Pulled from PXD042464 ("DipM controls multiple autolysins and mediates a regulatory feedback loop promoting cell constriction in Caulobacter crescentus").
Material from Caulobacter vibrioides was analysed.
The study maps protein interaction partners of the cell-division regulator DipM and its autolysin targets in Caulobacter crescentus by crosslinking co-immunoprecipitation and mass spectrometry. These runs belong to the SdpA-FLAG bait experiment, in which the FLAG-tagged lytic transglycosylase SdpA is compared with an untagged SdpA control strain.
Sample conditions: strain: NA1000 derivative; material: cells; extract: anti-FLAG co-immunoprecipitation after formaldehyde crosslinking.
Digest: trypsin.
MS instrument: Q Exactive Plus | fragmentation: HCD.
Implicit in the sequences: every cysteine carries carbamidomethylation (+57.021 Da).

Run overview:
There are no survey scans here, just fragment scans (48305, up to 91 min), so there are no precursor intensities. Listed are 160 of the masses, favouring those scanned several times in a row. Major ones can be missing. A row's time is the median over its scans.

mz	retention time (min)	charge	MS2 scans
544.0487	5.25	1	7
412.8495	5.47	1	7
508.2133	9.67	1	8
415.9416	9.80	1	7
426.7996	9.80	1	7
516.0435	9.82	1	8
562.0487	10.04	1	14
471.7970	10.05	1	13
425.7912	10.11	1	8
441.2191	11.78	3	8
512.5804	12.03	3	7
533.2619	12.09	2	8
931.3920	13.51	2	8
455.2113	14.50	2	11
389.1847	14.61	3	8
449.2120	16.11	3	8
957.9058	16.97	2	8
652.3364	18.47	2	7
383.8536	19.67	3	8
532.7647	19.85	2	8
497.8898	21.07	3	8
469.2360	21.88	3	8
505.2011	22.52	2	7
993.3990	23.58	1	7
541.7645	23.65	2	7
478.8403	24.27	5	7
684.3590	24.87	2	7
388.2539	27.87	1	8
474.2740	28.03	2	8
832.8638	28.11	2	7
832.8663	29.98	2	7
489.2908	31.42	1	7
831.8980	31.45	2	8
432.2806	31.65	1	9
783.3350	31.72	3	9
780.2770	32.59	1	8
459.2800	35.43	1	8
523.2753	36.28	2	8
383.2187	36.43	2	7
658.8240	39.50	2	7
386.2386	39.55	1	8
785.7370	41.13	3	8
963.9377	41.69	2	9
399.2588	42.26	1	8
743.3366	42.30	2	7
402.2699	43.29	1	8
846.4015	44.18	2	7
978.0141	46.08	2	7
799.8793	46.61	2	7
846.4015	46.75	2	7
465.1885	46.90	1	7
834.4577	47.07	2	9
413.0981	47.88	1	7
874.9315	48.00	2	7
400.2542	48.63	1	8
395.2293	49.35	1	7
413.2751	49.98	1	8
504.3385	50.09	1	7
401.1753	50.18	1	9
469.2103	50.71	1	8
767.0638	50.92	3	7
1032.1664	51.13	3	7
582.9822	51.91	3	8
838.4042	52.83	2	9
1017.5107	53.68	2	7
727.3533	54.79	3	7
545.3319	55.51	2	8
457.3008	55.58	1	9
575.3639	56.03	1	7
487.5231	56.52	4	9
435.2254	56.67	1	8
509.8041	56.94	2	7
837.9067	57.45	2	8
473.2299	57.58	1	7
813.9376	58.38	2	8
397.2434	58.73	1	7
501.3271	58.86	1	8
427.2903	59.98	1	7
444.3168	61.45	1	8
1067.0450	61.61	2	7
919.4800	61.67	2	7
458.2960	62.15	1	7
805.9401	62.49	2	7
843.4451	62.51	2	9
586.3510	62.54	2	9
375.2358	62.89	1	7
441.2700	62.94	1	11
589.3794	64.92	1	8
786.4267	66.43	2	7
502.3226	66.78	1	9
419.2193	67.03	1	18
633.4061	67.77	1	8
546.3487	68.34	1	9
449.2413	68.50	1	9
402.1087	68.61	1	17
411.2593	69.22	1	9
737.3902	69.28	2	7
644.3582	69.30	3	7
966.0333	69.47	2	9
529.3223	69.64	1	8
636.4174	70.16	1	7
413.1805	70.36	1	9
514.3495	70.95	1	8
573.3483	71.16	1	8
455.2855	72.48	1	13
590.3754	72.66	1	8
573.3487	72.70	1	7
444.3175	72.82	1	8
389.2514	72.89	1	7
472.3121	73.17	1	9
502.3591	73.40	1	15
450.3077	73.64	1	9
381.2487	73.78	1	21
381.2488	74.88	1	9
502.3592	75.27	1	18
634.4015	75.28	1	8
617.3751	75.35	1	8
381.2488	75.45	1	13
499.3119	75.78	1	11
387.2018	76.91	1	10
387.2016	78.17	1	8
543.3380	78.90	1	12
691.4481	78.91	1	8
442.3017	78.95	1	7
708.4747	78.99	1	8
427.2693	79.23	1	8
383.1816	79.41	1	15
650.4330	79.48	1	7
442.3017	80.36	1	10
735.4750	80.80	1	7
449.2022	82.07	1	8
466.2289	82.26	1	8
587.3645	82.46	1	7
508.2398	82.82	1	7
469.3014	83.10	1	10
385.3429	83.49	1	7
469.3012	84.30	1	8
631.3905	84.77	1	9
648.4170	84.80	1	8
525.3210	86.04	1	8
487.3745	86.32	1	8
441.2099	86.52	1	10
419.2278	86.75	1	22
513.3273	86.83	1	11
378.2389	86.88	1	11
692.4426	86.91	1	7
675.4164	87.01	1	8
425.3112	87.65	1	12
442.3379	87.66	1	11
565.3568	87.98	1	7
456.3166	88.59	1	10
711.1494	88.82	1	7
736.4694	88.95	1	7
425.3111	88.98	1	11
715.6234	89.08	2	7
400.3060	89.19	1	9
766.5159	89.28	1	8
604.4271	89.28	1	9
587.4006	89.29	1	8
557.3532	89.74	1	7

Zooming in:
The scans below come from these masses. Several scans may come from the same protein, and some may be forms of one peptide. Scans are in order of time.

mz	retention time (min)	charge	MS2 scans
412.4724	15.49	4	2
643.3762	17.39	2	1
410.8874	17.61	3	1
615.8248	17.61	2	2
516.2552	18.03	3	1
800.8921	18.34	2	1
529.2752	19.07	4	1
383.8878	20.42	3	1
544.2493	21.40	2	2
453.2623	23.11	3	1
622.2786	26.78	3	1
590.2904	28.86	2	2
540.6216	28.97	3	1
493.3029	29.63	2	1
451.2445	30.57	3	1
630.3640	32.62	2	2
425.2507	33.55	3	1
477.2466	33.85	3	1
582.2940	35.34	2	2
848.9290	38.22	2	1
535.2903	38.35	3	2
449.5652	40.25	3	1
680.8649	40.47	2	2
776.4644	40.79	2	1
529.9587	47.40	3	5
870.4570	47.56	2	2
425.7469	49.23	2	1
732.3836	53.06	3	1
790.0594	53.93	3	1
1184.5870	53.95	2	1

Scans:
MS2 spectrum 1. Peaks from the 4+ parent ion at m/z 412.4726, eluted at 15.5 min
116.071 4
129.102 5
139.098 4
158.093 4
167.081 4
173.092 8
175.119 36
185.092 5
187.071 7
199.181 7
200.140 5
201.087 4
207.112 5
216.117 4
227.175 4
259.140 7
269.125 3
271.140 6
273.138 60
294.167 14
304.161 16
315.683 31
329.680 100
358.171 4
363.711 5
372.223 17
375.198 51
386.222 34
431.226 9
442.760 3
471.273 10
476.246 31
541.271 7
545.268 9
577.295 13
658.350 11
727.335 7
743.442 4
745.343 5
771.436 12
Likeliest peptide: RHHNLLIGETTAER, near certain, 99%
Labelled peaks: 175.119: y1 | 304.161: y2 | 375.198: y3 | 476.246: y4 | 577.295: y5 | 294.167: b2 | 431.226: b3 | 216.117: b3++ | 545.268: b4 | 273.138: b4++ | 658.350: b5 | 329.680: b5++ | 771.436: b6 | 386.222: b6++ | 442.760: b7++ | 471.273: b8++ | 158.093: y1-NH3 | 358.171: y3-NH3 | 745.343: y7-H2O | 207.112: b3-H2O++ | 743.442: a6 | 173.092: int TA | 187.071: int GE | 199.181: int LL-CO | 201.087: int AE | 227.175: int LL

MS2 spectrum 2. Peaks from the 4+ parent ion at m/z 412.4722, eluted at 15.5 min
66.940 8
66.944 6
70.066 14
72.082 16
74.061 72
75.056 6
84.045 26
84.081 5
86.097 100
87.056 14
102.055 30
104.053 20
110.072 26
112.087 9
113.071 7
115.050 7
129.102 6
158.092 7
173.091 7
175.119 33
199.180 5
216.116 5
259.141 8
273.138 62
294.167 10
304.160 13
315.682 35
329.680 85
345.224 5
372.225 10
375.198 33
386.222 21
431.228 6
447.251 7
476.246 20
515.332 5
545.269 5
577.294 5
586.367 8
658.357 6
The same precursor as scan 1 and at about the same time. Recurring here: that scan's b5, b5++, b6++, y1, y2, y3, y4 and y5.
Likeliest peptide: RHHNLLIGETTAER, near certain, 99%
Labelled peaks: 175.119: y1 | 304.160: y2 | 375.198: y3 | 476.246: y4 | 577.294: y5 | 294.167: b2 | 431.228: b3 | 216.116: b3++ | 545.269: b4 | 273.138: b4++ | 658.357: b5 | 329.680: b5++ | 386.222: b6++ | 158.092: y1-NH3 | 173.091: int TA | 74.061: T immonium | 84.045: E-H2O immonium | 86.097: L/I immonium | 87.056: N immonium | 102.055: E immonium | 110.072: H immonium | 112.087: R-NH3 immonium

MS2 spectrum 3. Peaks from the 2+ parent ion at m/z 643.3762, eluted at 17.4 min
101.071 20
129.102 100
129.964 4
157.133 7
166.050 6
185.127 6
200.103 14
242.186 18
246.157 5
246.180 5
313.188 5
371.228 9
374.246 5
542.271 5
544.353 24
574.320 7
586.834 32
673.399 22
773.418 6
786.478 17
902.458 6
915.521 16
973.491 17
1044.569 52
Likeliest peptide: LKEEIEGLKAR, near certain, 99%
Labelled peaks: 246.157: y2 | 374.246: y3 | 544.353: y5 | 673.399: y6 | 786.478: y7 | 915.521: y8 | 1044.569: y9 | 586.834: y10++ | 242.186: b2 | 371.228: b3
Likely also present: IAQAEAQAAADVK, charge 2, m/z 643.34; its peaks: 185.127: b2 | 246.180: y2 | 313.188: b3 | 574.320: y6 | 773.418: y8 | 902.458: y9 | 973.491: y10

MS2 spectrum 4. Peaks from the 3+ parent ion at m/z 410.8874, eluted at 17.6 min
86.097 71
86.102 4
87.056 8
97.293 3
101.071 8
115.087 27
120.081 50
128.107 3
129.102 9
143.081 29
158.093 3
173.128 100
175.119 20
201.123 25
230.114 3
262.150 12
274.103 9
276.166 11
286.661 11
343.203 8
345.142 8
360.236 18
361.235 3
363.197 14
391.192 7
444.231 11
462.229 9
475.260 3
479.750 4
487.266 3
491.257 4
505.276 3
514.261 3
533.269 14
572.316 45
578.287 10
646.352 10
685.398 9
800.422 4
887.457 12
Likeliest peptide: AAATQAALAAESR, near certain, 99%
Labelled peaks: 175.119: y1 | 262.150: y2 | 391.192: y3 | 462.229: y4 | 533.269: y5 | 646.352: y6 | 143.081: b2 | 514.261: b6 | 158.093: y1-NH3 | 115.087: a2 | 86.097: L/I immonium | 101.071: Q immonium
Likely also present: SLAASDLPDGKR, charge 3, m/z 410.55; its peaks: 201.123: b2 | 360.236: y3 | 475.260: y4 | 572.316: y5 | 685.398: y6 | 800.422: y7 | 887.457: y8

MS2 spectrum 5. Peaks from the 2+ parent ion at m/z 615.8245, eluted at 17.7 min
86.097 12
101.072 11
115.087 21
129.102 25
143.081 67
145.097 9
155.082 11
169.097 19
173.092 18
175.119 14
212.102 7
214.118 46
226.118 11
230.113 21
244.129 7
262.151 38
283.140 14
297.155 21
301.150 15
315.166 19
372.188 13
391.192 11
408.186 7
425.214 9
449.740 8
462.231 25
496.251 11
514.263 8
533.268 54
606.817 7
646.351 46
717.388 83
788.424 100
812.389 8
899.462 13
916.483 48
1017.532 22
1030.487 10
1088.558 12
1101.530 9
Same neutral mass as scan 4, at another charge and at about the same time. The peaks in common include that scan's b2, b6, y1, y2, y3, y4, y5 and y6.
Likeliest peptide: AAATQAALAAESR, near certain, 99%
Labelled peaks: 175.119: y1 | 262.151: y2 | 391.192: y3 | 462.231: y4 | 533.268: y5 | 646.351: y6 | 717.388: y7 | 788.424: y8 | 916.483: y9 | 1017.532: y10 | 143.081: b2 | 214.118: b3 | 315.166: b4 | 514.263: b6 | 899.462: y9-NH3 | 449.740: y9-H2O++ | 297.155: b4-H2O | 425.214: b5-H2O | 496.251: b6-H2O | 115.087: a2 | 606.817: precursor-H2O++ | 145.097: int AT-CO | 155.082: int AT-H2O | 173.092: int AT | 212.102: int TQ-H2O | 226.118: int AAT-H2O | 230.113: int TQ | 244.129: int AAT | 283.140: int ATQ-H2O | 301.150: int ATQ | 372.188: int AATQ | 86.097: L/I immonium | 101.072: Q immonium

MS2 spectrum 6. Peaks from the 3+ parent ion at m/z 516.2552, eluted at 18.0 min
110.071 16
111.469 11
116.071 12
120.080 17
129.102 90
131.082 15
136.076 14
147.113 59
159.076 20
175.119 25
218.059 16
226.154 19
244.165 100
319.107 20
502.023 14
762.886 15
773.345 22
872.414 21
Likeliest peptide: CGTLVVDETRGDPK, very likely, 90%
Labelled peaks: 147.113: y1 | 244.165: y2 | 218.059: b2 | 319.107: b3 | 129.102: y1-H2O | 226.154: y2-H2O

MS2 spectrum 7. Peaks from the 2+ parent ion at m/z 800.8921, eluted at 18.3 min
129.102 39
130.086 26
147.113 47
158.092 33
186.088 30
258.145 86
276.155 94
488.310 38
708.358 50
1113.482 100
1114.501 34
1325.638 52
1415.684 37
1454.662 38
Likeliest peptide: NAPEERVDSDIVEK, very likely, 90%
Labelled peaks: 147.113: y1 | 276.155: y2 | 488.310: y4 | 1415.684: y12 | 708.358: y12++ | 186.088: b2 | 1113.482: b10 | 1325.638: b12 | 1454.662: b13 | 129.102: y1-H2O | 130.086: y1-NH3 | 258.145: y2-H2O | 158.092: a2

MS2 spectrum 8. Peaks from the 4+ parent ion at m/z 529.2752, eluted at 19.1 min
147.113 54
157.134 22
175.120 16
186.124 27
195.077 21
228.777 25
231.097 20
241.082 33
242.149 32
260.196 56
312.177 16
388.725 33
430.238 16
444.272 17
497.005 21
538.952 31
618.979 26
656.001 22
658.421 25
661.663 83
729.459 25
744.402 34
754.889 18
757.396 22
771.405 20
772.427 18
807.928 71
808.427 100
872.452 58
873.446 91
Likeliest peptide: IQEETNRPGSDGTALRELK, near certain, 99%
Labelled peaks: 147.113: y1 | 260.196: y2 | 658.421: y5 | 729.459: y6 | 444.272: y8++ | 757.396: y14++ | 807.928: y15++ | 538.952: y15+++ | 872.452: y16++ | 242.149: b2 | 808.427: y15++ iso1

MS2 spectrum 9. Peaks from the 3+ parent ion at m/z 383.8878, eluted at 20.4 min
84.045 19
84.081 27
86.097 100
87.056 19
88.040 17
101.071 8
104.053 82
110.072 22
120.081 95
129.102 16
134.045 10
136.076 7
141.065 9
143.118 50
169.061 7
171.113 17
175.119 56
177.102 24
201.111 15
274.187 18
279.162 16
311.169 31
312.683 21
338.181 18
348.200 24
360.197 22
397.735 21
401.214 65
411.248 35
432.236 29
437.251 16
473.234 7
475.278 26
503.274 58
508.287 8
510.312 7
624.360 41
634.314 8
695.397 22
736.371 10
Likeliest peptide: QGGIVANVHVR, near certain, 99%
Labelled peaks: 175.119: y1 | 274.187: y2 | 411.248: y3 | 510.312: y4 | 624.360: y5 | 312.683: y5++ | 695.397: y6 | 348.200: y6++ | 397.735: y7++ | 169.061: b2-NH3 | 338.181: b4-H2O | 437.251: b5-H2O | 508.287: b6-H2O | 101.071: a1 | 84.045: Q-NH3 immonium | 86.097: L/I immonium | 87.056: N immonium | 110.072: H immonium
Likely also present: RGFAAMDPER, charge 3, m/z 383.85; its peaks: 401.214: y3 | 432.236: b4 | 503.274: b5 | 634.314: b6

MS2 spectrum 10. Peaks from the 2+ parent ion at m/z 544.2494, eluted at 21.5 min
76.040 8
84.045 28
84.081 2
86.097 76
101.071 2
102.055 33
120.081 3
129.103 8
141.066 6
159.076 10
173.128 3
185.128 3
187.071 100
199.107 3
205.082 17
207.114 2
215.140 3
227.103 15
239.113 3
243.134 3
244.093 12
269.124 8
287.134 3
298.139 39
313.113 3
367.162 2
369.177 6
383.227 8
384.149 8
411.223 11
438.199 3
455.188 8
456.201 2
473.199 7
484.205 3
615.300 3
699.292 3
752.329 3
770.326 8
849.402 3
Likeliest peptide: ADGASAPEAIEG, near certain, 99%
Labelled peaks: 76.040: y1 | 205.082: y2 | 615.300: y6 | 187.071: b2 | 244.093: b3 | 473.199: b6 | 699.292: b8 | 770.326: b9 | 384.149: b5-H2O | 455.188: b6-H2O | 752.329: b9-H2O | 159.076: a2 | 185.128: int AI | 199.107: int PE-CO | 215.140: int IE-CO | 227.103: int PE | 243.134: int IE | 287.134: int GASA | 298.139: int APE | 369.177: int APEA | 411.223: int PEAI | 84.045: E-H2O immonium | 86.097: L/I immonium | 102.055: E immonium

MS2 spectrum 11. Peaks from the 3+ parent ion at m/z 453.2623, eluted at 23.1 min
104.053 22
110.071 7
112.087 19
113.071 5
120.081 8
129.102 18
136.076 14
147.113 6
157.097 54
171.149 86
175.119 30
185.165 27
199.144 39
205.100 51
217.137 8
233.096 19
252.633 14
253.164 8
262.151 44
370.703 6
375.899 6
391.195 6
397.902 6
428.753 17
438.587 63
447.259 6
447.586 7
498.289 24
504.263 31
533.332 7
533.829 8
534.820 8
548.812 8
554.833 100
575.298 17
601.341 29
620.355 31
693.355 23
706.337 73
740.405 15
Likeliest peptide: TMIRVPLRESR, near certain, 99%
Labelled peaks: 175.119: y1 | 262.151: y2 | 391.195: y3 | 428.753: y7++ | 375.899: y9+++ | 233.096: b2 | 740.405: y6-NH3 | 370.703: y6-NH3++ | 498.289: y8-NH3++ | 554.833: y9-NH3++ | 620.355: y10-NH3++ | 205.100: a2 | 447.259: precursor-H2O+++ | 447.586: precursor-NH3+++ | 104.053: M immonium | 112.087: R-NH3 immonium

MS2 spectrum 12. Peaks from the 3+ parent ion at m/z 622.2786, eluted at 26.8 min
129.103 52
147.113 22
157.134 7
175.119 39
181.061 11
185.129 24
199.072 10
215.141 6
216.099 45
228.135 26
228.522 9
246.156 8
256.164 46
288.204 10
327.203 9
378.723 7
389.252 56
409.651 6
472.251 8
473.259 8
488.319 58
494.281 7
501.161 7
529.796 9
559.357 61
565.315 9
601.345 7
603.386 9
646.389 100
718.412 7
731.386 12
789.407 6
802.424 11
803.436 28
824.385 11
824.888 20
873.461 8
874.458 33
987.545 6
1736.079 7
Likeliest peptide: unidentified

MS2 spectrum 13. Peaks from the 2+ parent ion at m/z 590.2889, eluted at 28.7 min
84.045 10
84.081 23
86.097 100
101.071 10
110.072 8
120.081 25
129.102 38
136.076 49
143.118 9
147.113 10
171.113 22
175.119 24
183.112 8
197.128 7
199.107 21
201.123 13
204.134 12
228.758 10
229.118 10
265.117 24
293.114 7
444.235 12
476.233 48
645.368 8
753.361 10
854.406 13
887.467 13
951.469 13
Likeliest peptide: LDPTMAVM[+15.9949]TGK, toss-up, 50%; or LDPTM[+15.9949]AVMTGK, toss-up, 50%
Same sequence; the site is what is uncertain.
Labelled peaks for the leading candidate: 147.113: y1 | 204.134: y2 | 753.361: y7 | 854.406: y8 | 951.469: y9 | 476.233: y9++ | 229.118: b2 | 129.102: y1-H2O | 887.467: y9-CH4SO | 444.235: y9-CH4SO++ | 201.123: a2 | 143.118: int AV-CO | 171.113: int AV | 199.107: int PT | 84.081: K-NH3 immonium | 86.097: L/I immonium

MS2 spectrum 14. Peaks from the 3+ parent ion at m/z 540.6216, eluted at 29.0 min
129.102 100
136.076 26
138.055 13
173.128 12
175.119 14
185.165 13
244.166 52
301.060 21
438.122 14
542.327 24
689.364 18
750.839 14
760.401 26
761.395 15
Likeliest peptide: LKLSDM[+15.9949]GVAM[+15.9949]GLQPK, very likely, 90%
Labelled peaks: 244.166: y2 | 542.327: y5 | 689.364: y6 | 760.401: y7 | 761.395: b7 | 129.102: y1-H2O

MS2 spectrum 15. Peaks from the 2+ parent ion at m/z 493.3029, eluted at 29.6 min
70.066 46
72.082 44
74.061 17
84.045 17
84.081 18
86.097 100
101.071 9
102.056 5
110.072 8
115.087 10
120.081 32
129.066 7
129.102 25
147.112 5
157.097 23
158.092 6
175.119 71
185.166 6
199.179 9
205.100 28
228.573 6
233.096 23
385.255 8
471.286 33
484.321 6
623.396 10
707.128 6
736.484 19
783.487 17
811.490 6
Likeliest peptide: TMIRVPLR, near certain, 99%
Labelled peaks: 175.119: y1 | 385.255: y3 | 484.321: y4 | 233.096: b2 | 811.490: b7 | 158.092: y1-NH3 | 623.396: y5-NH3 | 736.484: y6-NH3 | 74.061: a1 | 205.100: a2 | 783.487: a7 | 70.066: P immonium | 72.082: V immonium | 86.097: L/I immonium

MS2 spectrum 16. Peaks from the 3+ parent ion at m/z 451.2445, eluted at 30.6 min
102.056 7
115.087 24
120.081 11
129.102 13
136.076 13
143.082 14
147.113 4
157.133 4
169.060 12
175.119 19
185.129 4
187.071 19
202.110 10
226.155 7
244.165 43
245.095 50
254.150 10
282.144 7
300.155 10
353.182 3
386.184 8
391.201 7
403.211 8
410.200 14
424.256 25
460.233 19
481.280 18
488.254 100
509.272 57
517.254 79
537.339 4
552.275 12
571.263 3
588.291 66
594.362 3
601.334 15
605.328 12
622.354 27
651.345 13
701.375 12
Likeliest peptide: AAPPGTGVIAGGPMR, near certain, 99%
Labelled peaks: 175.119: y1 | 403.211: y3 | 202.110: y3++ | 460.233: y4 | 517.254: y5 | 588.291: y6 | 701.375: y7 | 605.328: y13++ | 143.082: b2 | 552.275: b7 | 651.345: b8 | 386.184: y3-NH3 | 571.263: y6-NH3 | 115.087: a2 | 353.182: int PPGT | 410.200: int PPGTG | 509.272: int PPGTGV
Likely also present: EGLLPM[+15.9949]PK, charge 2, m/z 450.75; its peaks: 147.113: y1 | 187.071: b2 | 244.165: y2 | 300.155: b3 | 391.201: y3 | 488.254: y4 | 601.334: y5

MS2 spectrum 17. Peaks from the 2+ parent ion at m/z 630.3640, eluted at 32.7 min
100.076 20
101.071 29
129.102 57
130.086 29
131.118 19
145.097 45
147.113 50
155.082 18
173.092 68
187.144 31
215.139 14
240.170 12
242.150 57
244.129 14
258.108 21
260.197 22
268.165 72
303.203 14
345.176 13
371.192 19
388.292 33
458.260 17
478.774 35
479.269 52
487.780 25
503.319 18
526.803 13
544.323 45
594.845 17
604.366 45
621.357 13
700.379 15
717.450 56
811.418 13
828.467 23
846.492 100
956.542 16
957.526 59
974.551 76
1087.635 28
Likeliest peptide: ATIQELTDKIK, near certain, 99%
Labelled peaks: 147.113: y1 | 260.197: y2 | 388.292: y3 | 503.319: y4 | 604.366: y5 | 717.450: y6 | 846.492: y7 | 974.551: y8 | 487.780: y8++ | 1087.635: y9 | 544.323: y9++ | 594.845: y10++ | 173.092: b2 | 129.102: y1-H2O | 130.086: y1-NH3 | 956.542: y8-H2O | 957.526: y8-NH3 | 478.774: y8-H2O++ | 479.269: y8-NH3++ | 155.082: b2-H2O | 268.165: b3-H2O | 145.097: a2 | 621.357: precursor-H2O++ | 187.144: int TI-CO | 215.139: int TI | 242.150: int IQ | 244.129: int DK | 258.108: int QE | 345.176: int TDK | 371.192: int IQE | 458.260: int LTDK | 101.071: Q immonium

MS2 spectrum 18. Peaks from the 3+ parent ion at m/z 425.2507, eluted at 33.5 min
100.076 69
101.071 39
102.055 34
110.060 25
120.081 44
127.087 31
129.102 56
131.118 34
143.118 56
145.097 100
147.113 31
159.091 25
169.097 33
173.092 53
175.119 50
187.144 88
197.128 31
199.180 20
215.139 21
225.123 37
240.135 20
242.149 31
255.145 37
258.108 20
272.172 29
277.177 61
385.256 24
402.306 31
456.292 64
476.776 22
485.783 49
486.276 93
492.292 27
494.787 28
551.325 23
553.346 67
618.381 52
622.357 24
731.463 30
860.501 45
Relative to scan 17, the neutral mass is about 14.02 Da heavier. Shared peaks include scan 17's b2 and y1. Shifted by that mass, divided by the ion's charge: that scan's y3 to 402.306, y5 to 618.381, y6 to 731.463, y7 to 860.501, y8++ to 494.787.
Likeliest peptide: ATIQELTDK[+14.0157]IK, very likely, 85%; or something else, long shot, 15%
Labelled peaks: 147.113: y1 | 402.306: y3 | 618.381: y5 | 731.463: y6 | 860.501: y7 | 494.787: y8++ | 551.325: y9++ | 173.092: b2 | 129.102: y1-H2O | 485.783: y8-H2O++ | 486.276: y8-NH3++ | 145.097: a2 | 101.071: Q immonium | 102.055: E immonium

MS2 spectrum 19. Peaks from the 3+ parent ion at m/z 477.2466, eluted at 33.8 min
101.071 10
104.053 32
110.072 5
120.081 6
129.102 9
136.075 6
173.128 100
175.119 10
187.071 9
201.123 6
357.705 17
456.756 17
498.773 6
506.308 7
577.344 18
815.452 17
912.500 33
Likeliest peptide: TVDAMPTHAAFLR, near certain, 99%
Labelled peaks: 175.119: y1 | 506.308: y4 | 577.344: y5 | 357.705: y6++ | 815.452: y7 | 912.500: y8 | 456.756: y8++ | 201.123: b2 | 173.128: a2 | 187.071: int DA | 104.053: M immonium | 110.072: H immonium | 120.081: F immonium

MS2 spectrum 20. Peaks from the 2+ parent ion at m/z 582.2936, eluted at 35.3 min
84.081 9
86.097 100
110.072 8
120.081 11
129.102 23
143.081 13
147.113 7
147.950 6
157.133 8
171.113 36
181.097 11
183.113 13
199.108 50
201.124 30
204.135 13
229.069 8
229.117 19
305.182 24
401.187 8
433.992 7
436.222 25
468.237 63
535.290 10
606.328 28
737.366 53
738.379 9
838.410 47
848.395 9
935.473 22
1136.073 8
Likeliest peptide: LDPTMAVMTGK, near certain, 99%
Labelled peaks: 147.113: y1 | 204.135: y2 | 305.182: y3 | 436.222: y4 | 535.290: y5 | 606.328: y6 | 737.366: y7 | 838.410: y8 | 935.473: y9 | 468.237: y9++ | 229.117: b2 | 129.102: y1-H2O | 201.124: a2 | 171.113: int AV | 181.097: int PT-H2O | 199.108: int PT | 401.187: int PTMA | 84.081: K-NH3 immonium | 86.097: L/I immonium

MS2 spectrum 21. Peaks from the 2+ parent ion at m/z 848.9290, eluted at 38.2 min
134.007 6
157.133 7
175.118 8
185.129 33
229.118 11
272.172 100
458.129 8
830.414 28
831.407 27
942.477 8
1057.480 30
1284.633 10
Likeliest peptide: ALVENLDGELQQDPR, very likely, 90%
Labelled peaks: 175.118: y1 | 272.172: y2 | 942.477: y8 | 1057.480: y9 | 1284.633: y11 | 185.129: b2 | 157.133: a2 | 229.118: int VE

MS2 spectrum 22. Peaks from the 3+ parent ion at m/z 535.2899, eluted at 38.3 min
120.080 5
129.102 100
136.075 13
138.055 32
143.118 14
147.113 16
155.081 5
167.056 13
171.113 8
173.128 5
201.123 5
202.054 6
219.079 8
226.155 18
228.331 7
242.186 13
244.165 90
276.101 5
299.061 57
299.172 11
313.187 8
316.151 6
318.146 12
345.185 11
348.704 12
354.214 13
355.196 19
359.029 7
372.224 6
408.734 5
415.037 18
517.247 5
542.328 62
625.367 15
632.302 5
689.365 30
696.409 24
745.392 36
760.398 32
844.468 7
Relative to scan 14, this peptide measures about 16.00 Da lighter. Recurring here: that scan's y2, y5, y6 and y7. Moved by the same mass: scan 14's b7 to 745.392.
Likeliest peptide: LKLSDMGVAM[+15.9949]GLQPK, near certain, 99%
Labelled peaks: 147.113: y1 | 244.165: y2 | 372.224: y3 | 542.328: y5 | 689.365: y6 | 345.185: y6++ | 760.398: y7 | 242.186: b2 | 745.392: b7 | 129.102: y1-H2O | 226.155: y2-H2O | 354.214: y3-H2O | 355.196: y3-NH3 | 625.367: y6-CH4SO | 313.187: y6-CH4SO++ | 143.118: int VA-CO | 171.113: int VA | 173.128: int LS-CO | 201.123: int LS | 219.079: int AM[+15.9949] | 276.101: int AM[+15.9949]G | 299.172: int GLQ | 316.151: int LSD | 318.146: int VAM[+15.9949]

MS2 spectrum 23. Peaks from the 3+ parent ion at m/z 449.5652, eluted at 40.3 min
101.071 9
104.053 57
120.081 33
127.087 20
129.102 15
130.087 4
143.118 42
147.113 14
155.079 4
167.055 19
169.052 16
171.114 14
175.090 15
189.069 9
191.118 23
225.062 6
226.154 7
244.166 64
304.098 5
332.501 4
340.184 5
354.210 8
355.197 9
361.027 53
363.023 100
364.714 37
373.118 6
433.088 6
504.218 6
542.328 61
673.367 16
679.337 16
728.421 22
Against scan 22, this peptide measures about 257.17 Da lighter. Shared peaks include that scan's y1, y2 and y5.
Likeliest peptide: LSDMGVAMGLQPK, very likely, 90%
Labelled peaks: 147.113: y1 | 244.166: y2 | 542.328: y5 | 673.367: y6 | 504.218: b5 | 129.102: y1-H2O | 130.087: y1-NH3 | 226.154: y2-H2O | 355.197: y3-NH3 | 304.098: int DMG | 101.071: Q immonium | 104.053: M immonium

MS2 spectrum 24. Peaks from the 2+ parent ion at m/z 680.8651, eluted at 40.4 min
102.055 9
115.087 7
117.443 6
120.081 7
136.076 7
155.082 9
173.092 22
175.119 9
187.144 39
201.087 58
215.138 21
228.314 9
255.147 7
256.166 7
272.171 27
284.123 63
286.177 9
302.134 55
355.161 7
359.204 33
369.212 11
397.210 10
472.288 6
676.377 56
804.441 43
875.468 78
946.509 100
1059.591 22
Likeliest peptide: AETIAAQGFLSPR, near certain, 99%
Labelled peaks: 175.119: y1 | 272.171: y2 | 359.204: y3 | 472.288: y4 | 676.377: y6 | 804.441: y7 | 875.468: y8 | 946.509: y9 | 1059.591: y10 | 201.087: b2 | 302.134: b3 | 255.147: y2-NH3 | 284.123: b3-H2O | 397.210: b4-H2O | 173.092: a2 | 187.144: int TI-CO | 215.138: int TI | 256.166: int IAA | 286.177: int TIA | 102.055: E immonium | 120.081: F immonium

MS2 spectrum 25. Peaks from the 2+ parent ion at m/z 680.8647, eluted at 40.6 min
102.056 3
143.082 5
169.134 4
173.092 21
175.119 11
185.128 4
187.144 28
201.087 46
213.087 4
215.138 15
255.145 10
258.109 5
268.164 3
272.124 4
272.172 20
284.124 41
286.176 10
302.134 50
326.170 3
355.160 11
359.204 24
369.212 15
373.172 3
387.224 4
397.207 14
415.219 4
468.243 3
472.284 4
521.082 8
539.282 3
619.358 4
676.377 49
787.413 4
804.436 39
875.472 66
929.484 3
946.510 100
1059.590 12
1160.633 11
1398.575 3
Same precursor as scan 24 and at about the same time. The peaks in common include scan 24's y2, y3, y4, y6, y7, y8, y9 and y10.
Likeliest peptide: AETIAAQGFLSPR, near certain, 99%
Labelled peaks: 175.119: y1 | 272.172: y2 | 359.204: y3 | 472.284: y4 | 619.358: y5 | 676.377: y6 | 804.436: y7 | 875.472: y8 | 946.510: y9 | 1059.590: y10 | 1160.633: y11 | 201.087: b2 | 302.134: b3 | 415.219: b4 | 255.145: y2-NH3 | 787.413: y7-NH3 | 929.484: y9-NH3 | 284.124: b3-H2O | 397.207: b4-H2O | 468.243: b5-H2O | 539.282: b6-H2O | 173.092: a2 | 387.224: a4 | 143.082: int AA | 185.128: int IA | 187.144: int TI-CO | 215.138: int TI | 268.164: int TIA-H2O | 286.176: int TIA | 102.056: E immonium

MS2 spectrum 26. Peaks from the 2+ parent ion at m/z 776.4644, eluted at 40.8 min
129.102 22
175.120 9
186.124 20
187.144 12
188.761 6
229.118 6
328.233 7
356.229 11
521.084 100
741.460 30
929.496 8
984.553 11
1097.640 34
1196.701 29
Likeliest peptide: GKGIVLNEPSVVALR, very likely, 90%
Labelled peaks: 175.120: y1 | 741.460: y7 | 984.553: y9 | 1097.640: y10 | 1196.701: y11 | 186.124: b2 | 356.229: b4 | 328.233: a4

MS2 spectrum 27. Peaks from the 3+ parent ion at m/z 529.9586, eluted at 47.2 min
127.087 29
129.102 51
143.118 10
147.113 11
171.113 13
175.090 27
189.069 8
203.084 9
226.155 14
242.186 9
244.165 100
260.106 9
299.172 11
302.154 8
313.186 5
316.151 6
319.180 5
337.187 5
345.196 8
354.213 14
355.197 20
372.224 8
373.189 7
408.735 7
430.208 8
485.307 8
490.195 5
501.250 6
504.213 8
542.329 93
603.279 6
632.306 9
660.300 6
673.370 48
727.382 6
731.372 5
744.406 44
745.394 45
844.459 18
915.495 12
Relative to scan 22, the neutral mass is about 15.99 Da lighter. Shared peaks include that scan's b2, b7, y1, y2, y3 and y5. Shifted by that mass, divided by the ion's charge: scan 22's y6 to 673.370, y6++ to 337.187, y7 to 744.406.
Likeliest peptide: LKLSDMGVAMGLQPK, near certain, 99%
Labelled peaks: 147.113: y1 | 244.165: y2 | 372.224: y3 | 485.307: y4 | 542.329: y5 | 673.370: y6 | 337.187: y6++ | 744.406: y7 | 242.186: b2 | 745.394: b7 | 844.459: b8 | 915.495: b9 | 129.102: y1-H2O | 226.155: y2-H2O | 354.213: y3-H2O | 355.197: y3-NH3 | 727.382: b7-H2O | 143.118: int VA-CO | 171.113: int VA | 175.090: int AM-CO | 189.069: int MG | 203.084: int AM | 260.106: int AMG | 299.172: int GLQ | 302.154: int VAM | 316.151: int LSD | 373.189: int AMGL | 430.208: int MGLQ

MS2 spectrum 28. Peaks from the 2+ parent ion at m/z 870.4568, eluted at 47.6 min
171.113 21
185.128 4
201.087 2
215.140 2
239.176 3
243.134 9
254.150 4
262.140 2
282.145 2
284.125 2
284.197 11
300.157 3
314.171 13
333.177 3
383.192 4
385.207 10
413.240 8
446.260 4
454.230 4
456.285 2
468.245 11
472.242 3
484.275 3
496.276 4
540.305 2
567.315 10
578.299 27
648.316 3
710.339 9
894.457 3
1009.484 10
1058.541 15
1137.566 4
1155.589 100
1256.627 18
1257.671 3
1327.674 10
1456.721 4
Likeliest peptide: VALEATPPELASDIADK, near certain, 99%
Labelled peaks: 262.140: y2 | 333.177: y3 | 446.260: y4 | 648.316: y6 | 1058.541: y10 | 1155.589: y11 | 578.299: y11++ | 1256.627: y12 | 1327.674: y13 | 1456.721: y14 | 171.113: b2 | 284.197: b3 | 413.240: b4 | 484.275: b5 | 472.242: y9-H2O++ | 567.315: b6-H2O | 456.285: a5 | 185.128: int AL | 201.087: int EA | 215.140: int LE-CO | 243.134: int LE | 300.157: int DIA | 314.171: int ALE | 385.207: int ALEA

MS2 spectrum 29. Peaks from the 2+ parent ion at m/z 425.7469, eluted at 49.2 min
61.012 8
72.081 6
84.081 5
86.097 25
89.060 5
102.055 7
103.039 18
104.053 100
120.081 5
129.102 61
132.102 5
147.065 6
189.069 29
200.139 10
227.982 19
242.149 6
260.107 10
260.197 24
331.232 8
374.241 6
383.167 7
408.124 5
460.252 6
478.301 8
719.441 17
Likeliest peptide: MGALFAKL, near certain, 99%
Labelled peaks: 132.102: y1 | 260.197: y2 | 331.232: y3 | 478.301: y4 | 719.441: y7 | 189.069: b2 | 260.107: b3 | 200.139: int AK | 242.149: int GAL | 84.081: K-NH3 immonium | 86.097: L/I immonium | 104.053: M immonium | 120.081: F immonium

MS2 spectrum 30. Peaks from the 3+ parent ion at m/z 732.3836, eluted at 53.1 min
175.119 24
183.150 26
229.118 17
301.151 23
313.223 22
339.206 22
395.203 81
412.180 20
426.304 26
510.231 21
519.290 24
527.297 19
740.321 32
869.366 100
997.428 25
Likeliest peptide: AKLLPLQSFSLQETEDGYR, very likely, 90%
Labelled peaks: 175.119: y1 | 395.203: y3 | 510.231: y4 | 740.321: y6 | 869.366: y7 | 997.428: y8 | 313.223: b3 | 426.304: b4 | 339.206: int PLQ

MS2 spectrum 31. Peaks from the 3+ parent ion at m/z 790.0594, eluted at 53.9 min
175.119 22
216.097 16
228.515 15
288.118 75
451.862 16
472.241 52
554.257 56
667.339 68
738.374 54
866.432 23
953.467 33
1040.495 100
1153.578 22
Likeliest peptide: SAELAVQQEASTLSSQALSYER, very likely, 90%
Labelled peaks: 175.119: y1 | 554.257: y4 | 667.339: y5 | 738.374: y6 | 866.432: y7 | 953.467: y8 | 1040.495: y9 | 1153.578: y10 | 288.118: b3 | 472.241: b5 | 216.097: int SQ

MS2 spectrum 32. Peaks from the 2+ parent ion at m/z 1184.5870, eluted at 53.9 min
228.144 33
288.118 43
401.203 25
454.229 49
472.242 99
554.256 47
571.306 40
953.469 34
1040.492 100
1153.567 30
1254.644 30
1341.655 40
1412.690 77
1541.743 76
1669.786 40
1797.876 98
The same neutral mass as scan 31, in a different charge state and at about the same time. Recurring here: scan 31's b3, b5, y4, y8, y9 and y10.
Likeliest peptide: SAELAVQQEASTLSSQALSYER, near certain, 99%
Labelled peaks: 554.256: y4 | 953.469: y8 | 1040.492: y9 | 1153.567: y10 | 1254.644: y11 | 1341.655: y12 | 1412.690: y13 | 1541.743: y14 | 1669.786: y15 | 1797.876: y16 | 288.118: b3 | 401.203: b4 | 472.242: b5 | 571.306: b6 | 454.229: b5-H2O

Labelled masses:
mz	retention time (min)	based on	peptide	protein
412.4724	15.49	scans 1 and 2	RHHNLLIGETTAER	mreB
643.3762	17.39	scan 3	LKEEIEGLKAR	DUF465 domain-containing protein (A0A0H3CD62)
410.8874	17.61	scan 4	AAATQAALAAESR	cdzB
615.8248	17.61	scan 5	AAATQAALAAESR	cdzB
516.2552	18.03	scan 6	CGTLVVDETRGDPK	Proline iminopeptidase (A0A0H3C4C7)
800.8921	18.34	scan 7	NAPEERVDSDIVEK	rpsE
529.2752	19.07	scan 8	IQEETNRPGSDGTALRELK	DUF465 domain-containing protein (A0A0H3CD62)
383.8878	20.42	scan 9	QGGIVANVHVR	cdzB
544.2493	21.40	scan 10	ADGASAPEAIEG	rpsE
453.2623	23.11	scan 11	TMIRVPLRESR	rpsE
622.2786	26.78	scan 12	no label	-
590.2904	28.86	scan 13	LDPTMAVM[+15.9949]TGK (site uncertain)	Nonspecific lipid-transfer protein (A0A0H3CBU0)
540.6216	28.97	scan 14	LKLSDM[+15.9949]GVAM[+15.9949]GLQPK	Nonspecific lipid-transfer protein (A0A0H3CBU0)
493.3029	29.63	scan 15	TMIRVPLR	rpsE
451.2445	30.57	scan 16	AAPPGTGVIAGGPMR	rpsE
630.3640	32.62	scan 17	ATIQELTDKIK	Nonspecific lipid-transfer protein (A0A0H3CBU0)
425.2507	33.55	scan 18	ATIQELTDK[+14.0157]IK	Nonspecific lipid-transfer protein (A0A0H3CBU0)
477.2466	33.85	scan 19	TVDAMPTHAAFLR	Tryptophan halogenase (A0A0H3CBS9)
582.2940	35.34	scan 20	LDPTMAVMTGK	Nonspecific lipid-transfer protein (A0A0H3CBU0)
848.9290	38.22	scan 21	ALVENLDGELQQDPR	Tryptophan halogenase (A0A0H3CBS9)
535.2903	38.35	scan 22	LKLSDMGVAM[+15.9949]GLQPK	Nonspecific lipid-transfer protein (A0A0H3CBU0)
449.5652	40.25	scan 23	LSDMGVAMGLQPK	Nonspecific lipid-transfer protein (A0A0H3CBU0)
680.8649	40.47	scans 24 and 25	AETIAAQGFLSPR	cdzB
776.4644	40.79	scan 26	GKGIVLNEPSVVALR	mreB
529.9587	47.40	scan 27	LKLSDMGVAMGLQPK	Nonspecific lipid-transfer protein (A0A0H3CBU0)
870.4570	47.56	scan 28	VALEATPPELASDIADK	mreB
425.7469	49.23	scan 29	MGALFAKL	Nonspecific lipid-transfer protein (A0A0H3CBU0)
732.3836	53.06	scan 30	AKLLPLQSFSLQETEDGYR	Uncharacterized protein (A0A0H3CB22)
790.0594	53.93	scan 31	SAELAVQQEASTLSSQALSYER	cdzB
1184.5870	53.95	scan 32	SAELAVQQEASTLSSQALSYER	cdzB

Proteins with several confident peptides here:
- Scans 1, 2, 26 and 28: 3 peptides of Cell shape-determining protein MreB (mreB, A0A0H3C7V4). These scans cover residues 28-42, 201-214 and 272-288 of its 347 residues.
- Scans 3 and 8: 2 peptides of DUF465 domain-containing protein (CCNA_03400, A0A0H3CD62). These scans cover residues 21-39 and 45-55 of its 57 residues.
- Scans 4, 5, 9, 24, 25, 31 and 32: 4 peptides of Type I secretion protein CdzB, adaptor (cdzB, A0A0H3C5E3). These scans cover residues 75-85, 129-141, 178-190 and 197-218 of its 413 residues.
- Scans 7, 10, 11, 15 and 16: 5 peptides of Small ribosomal subunit protein uS5 (rpsE, B8H4F1). These scans cover residues 21-34, 90-100, 119-133 and 190-201 of its 201 residues.
- Scans 13, 14, 17, 18, 20, 22, 23, 27 and 29: 5 peptides of Nonspecific lipid-transfer protein (CCNA_02337, A0A0H3CBU0). These scans cover residues 2-12 and 68-101 of its 102 residues.
- Scans 19 and 21: 2 peptides of Tryptophan halogenase (CCNA_02896, A0A0H3CBS9). These scans cover residues 297-311 and 481-493 of its 502 residues.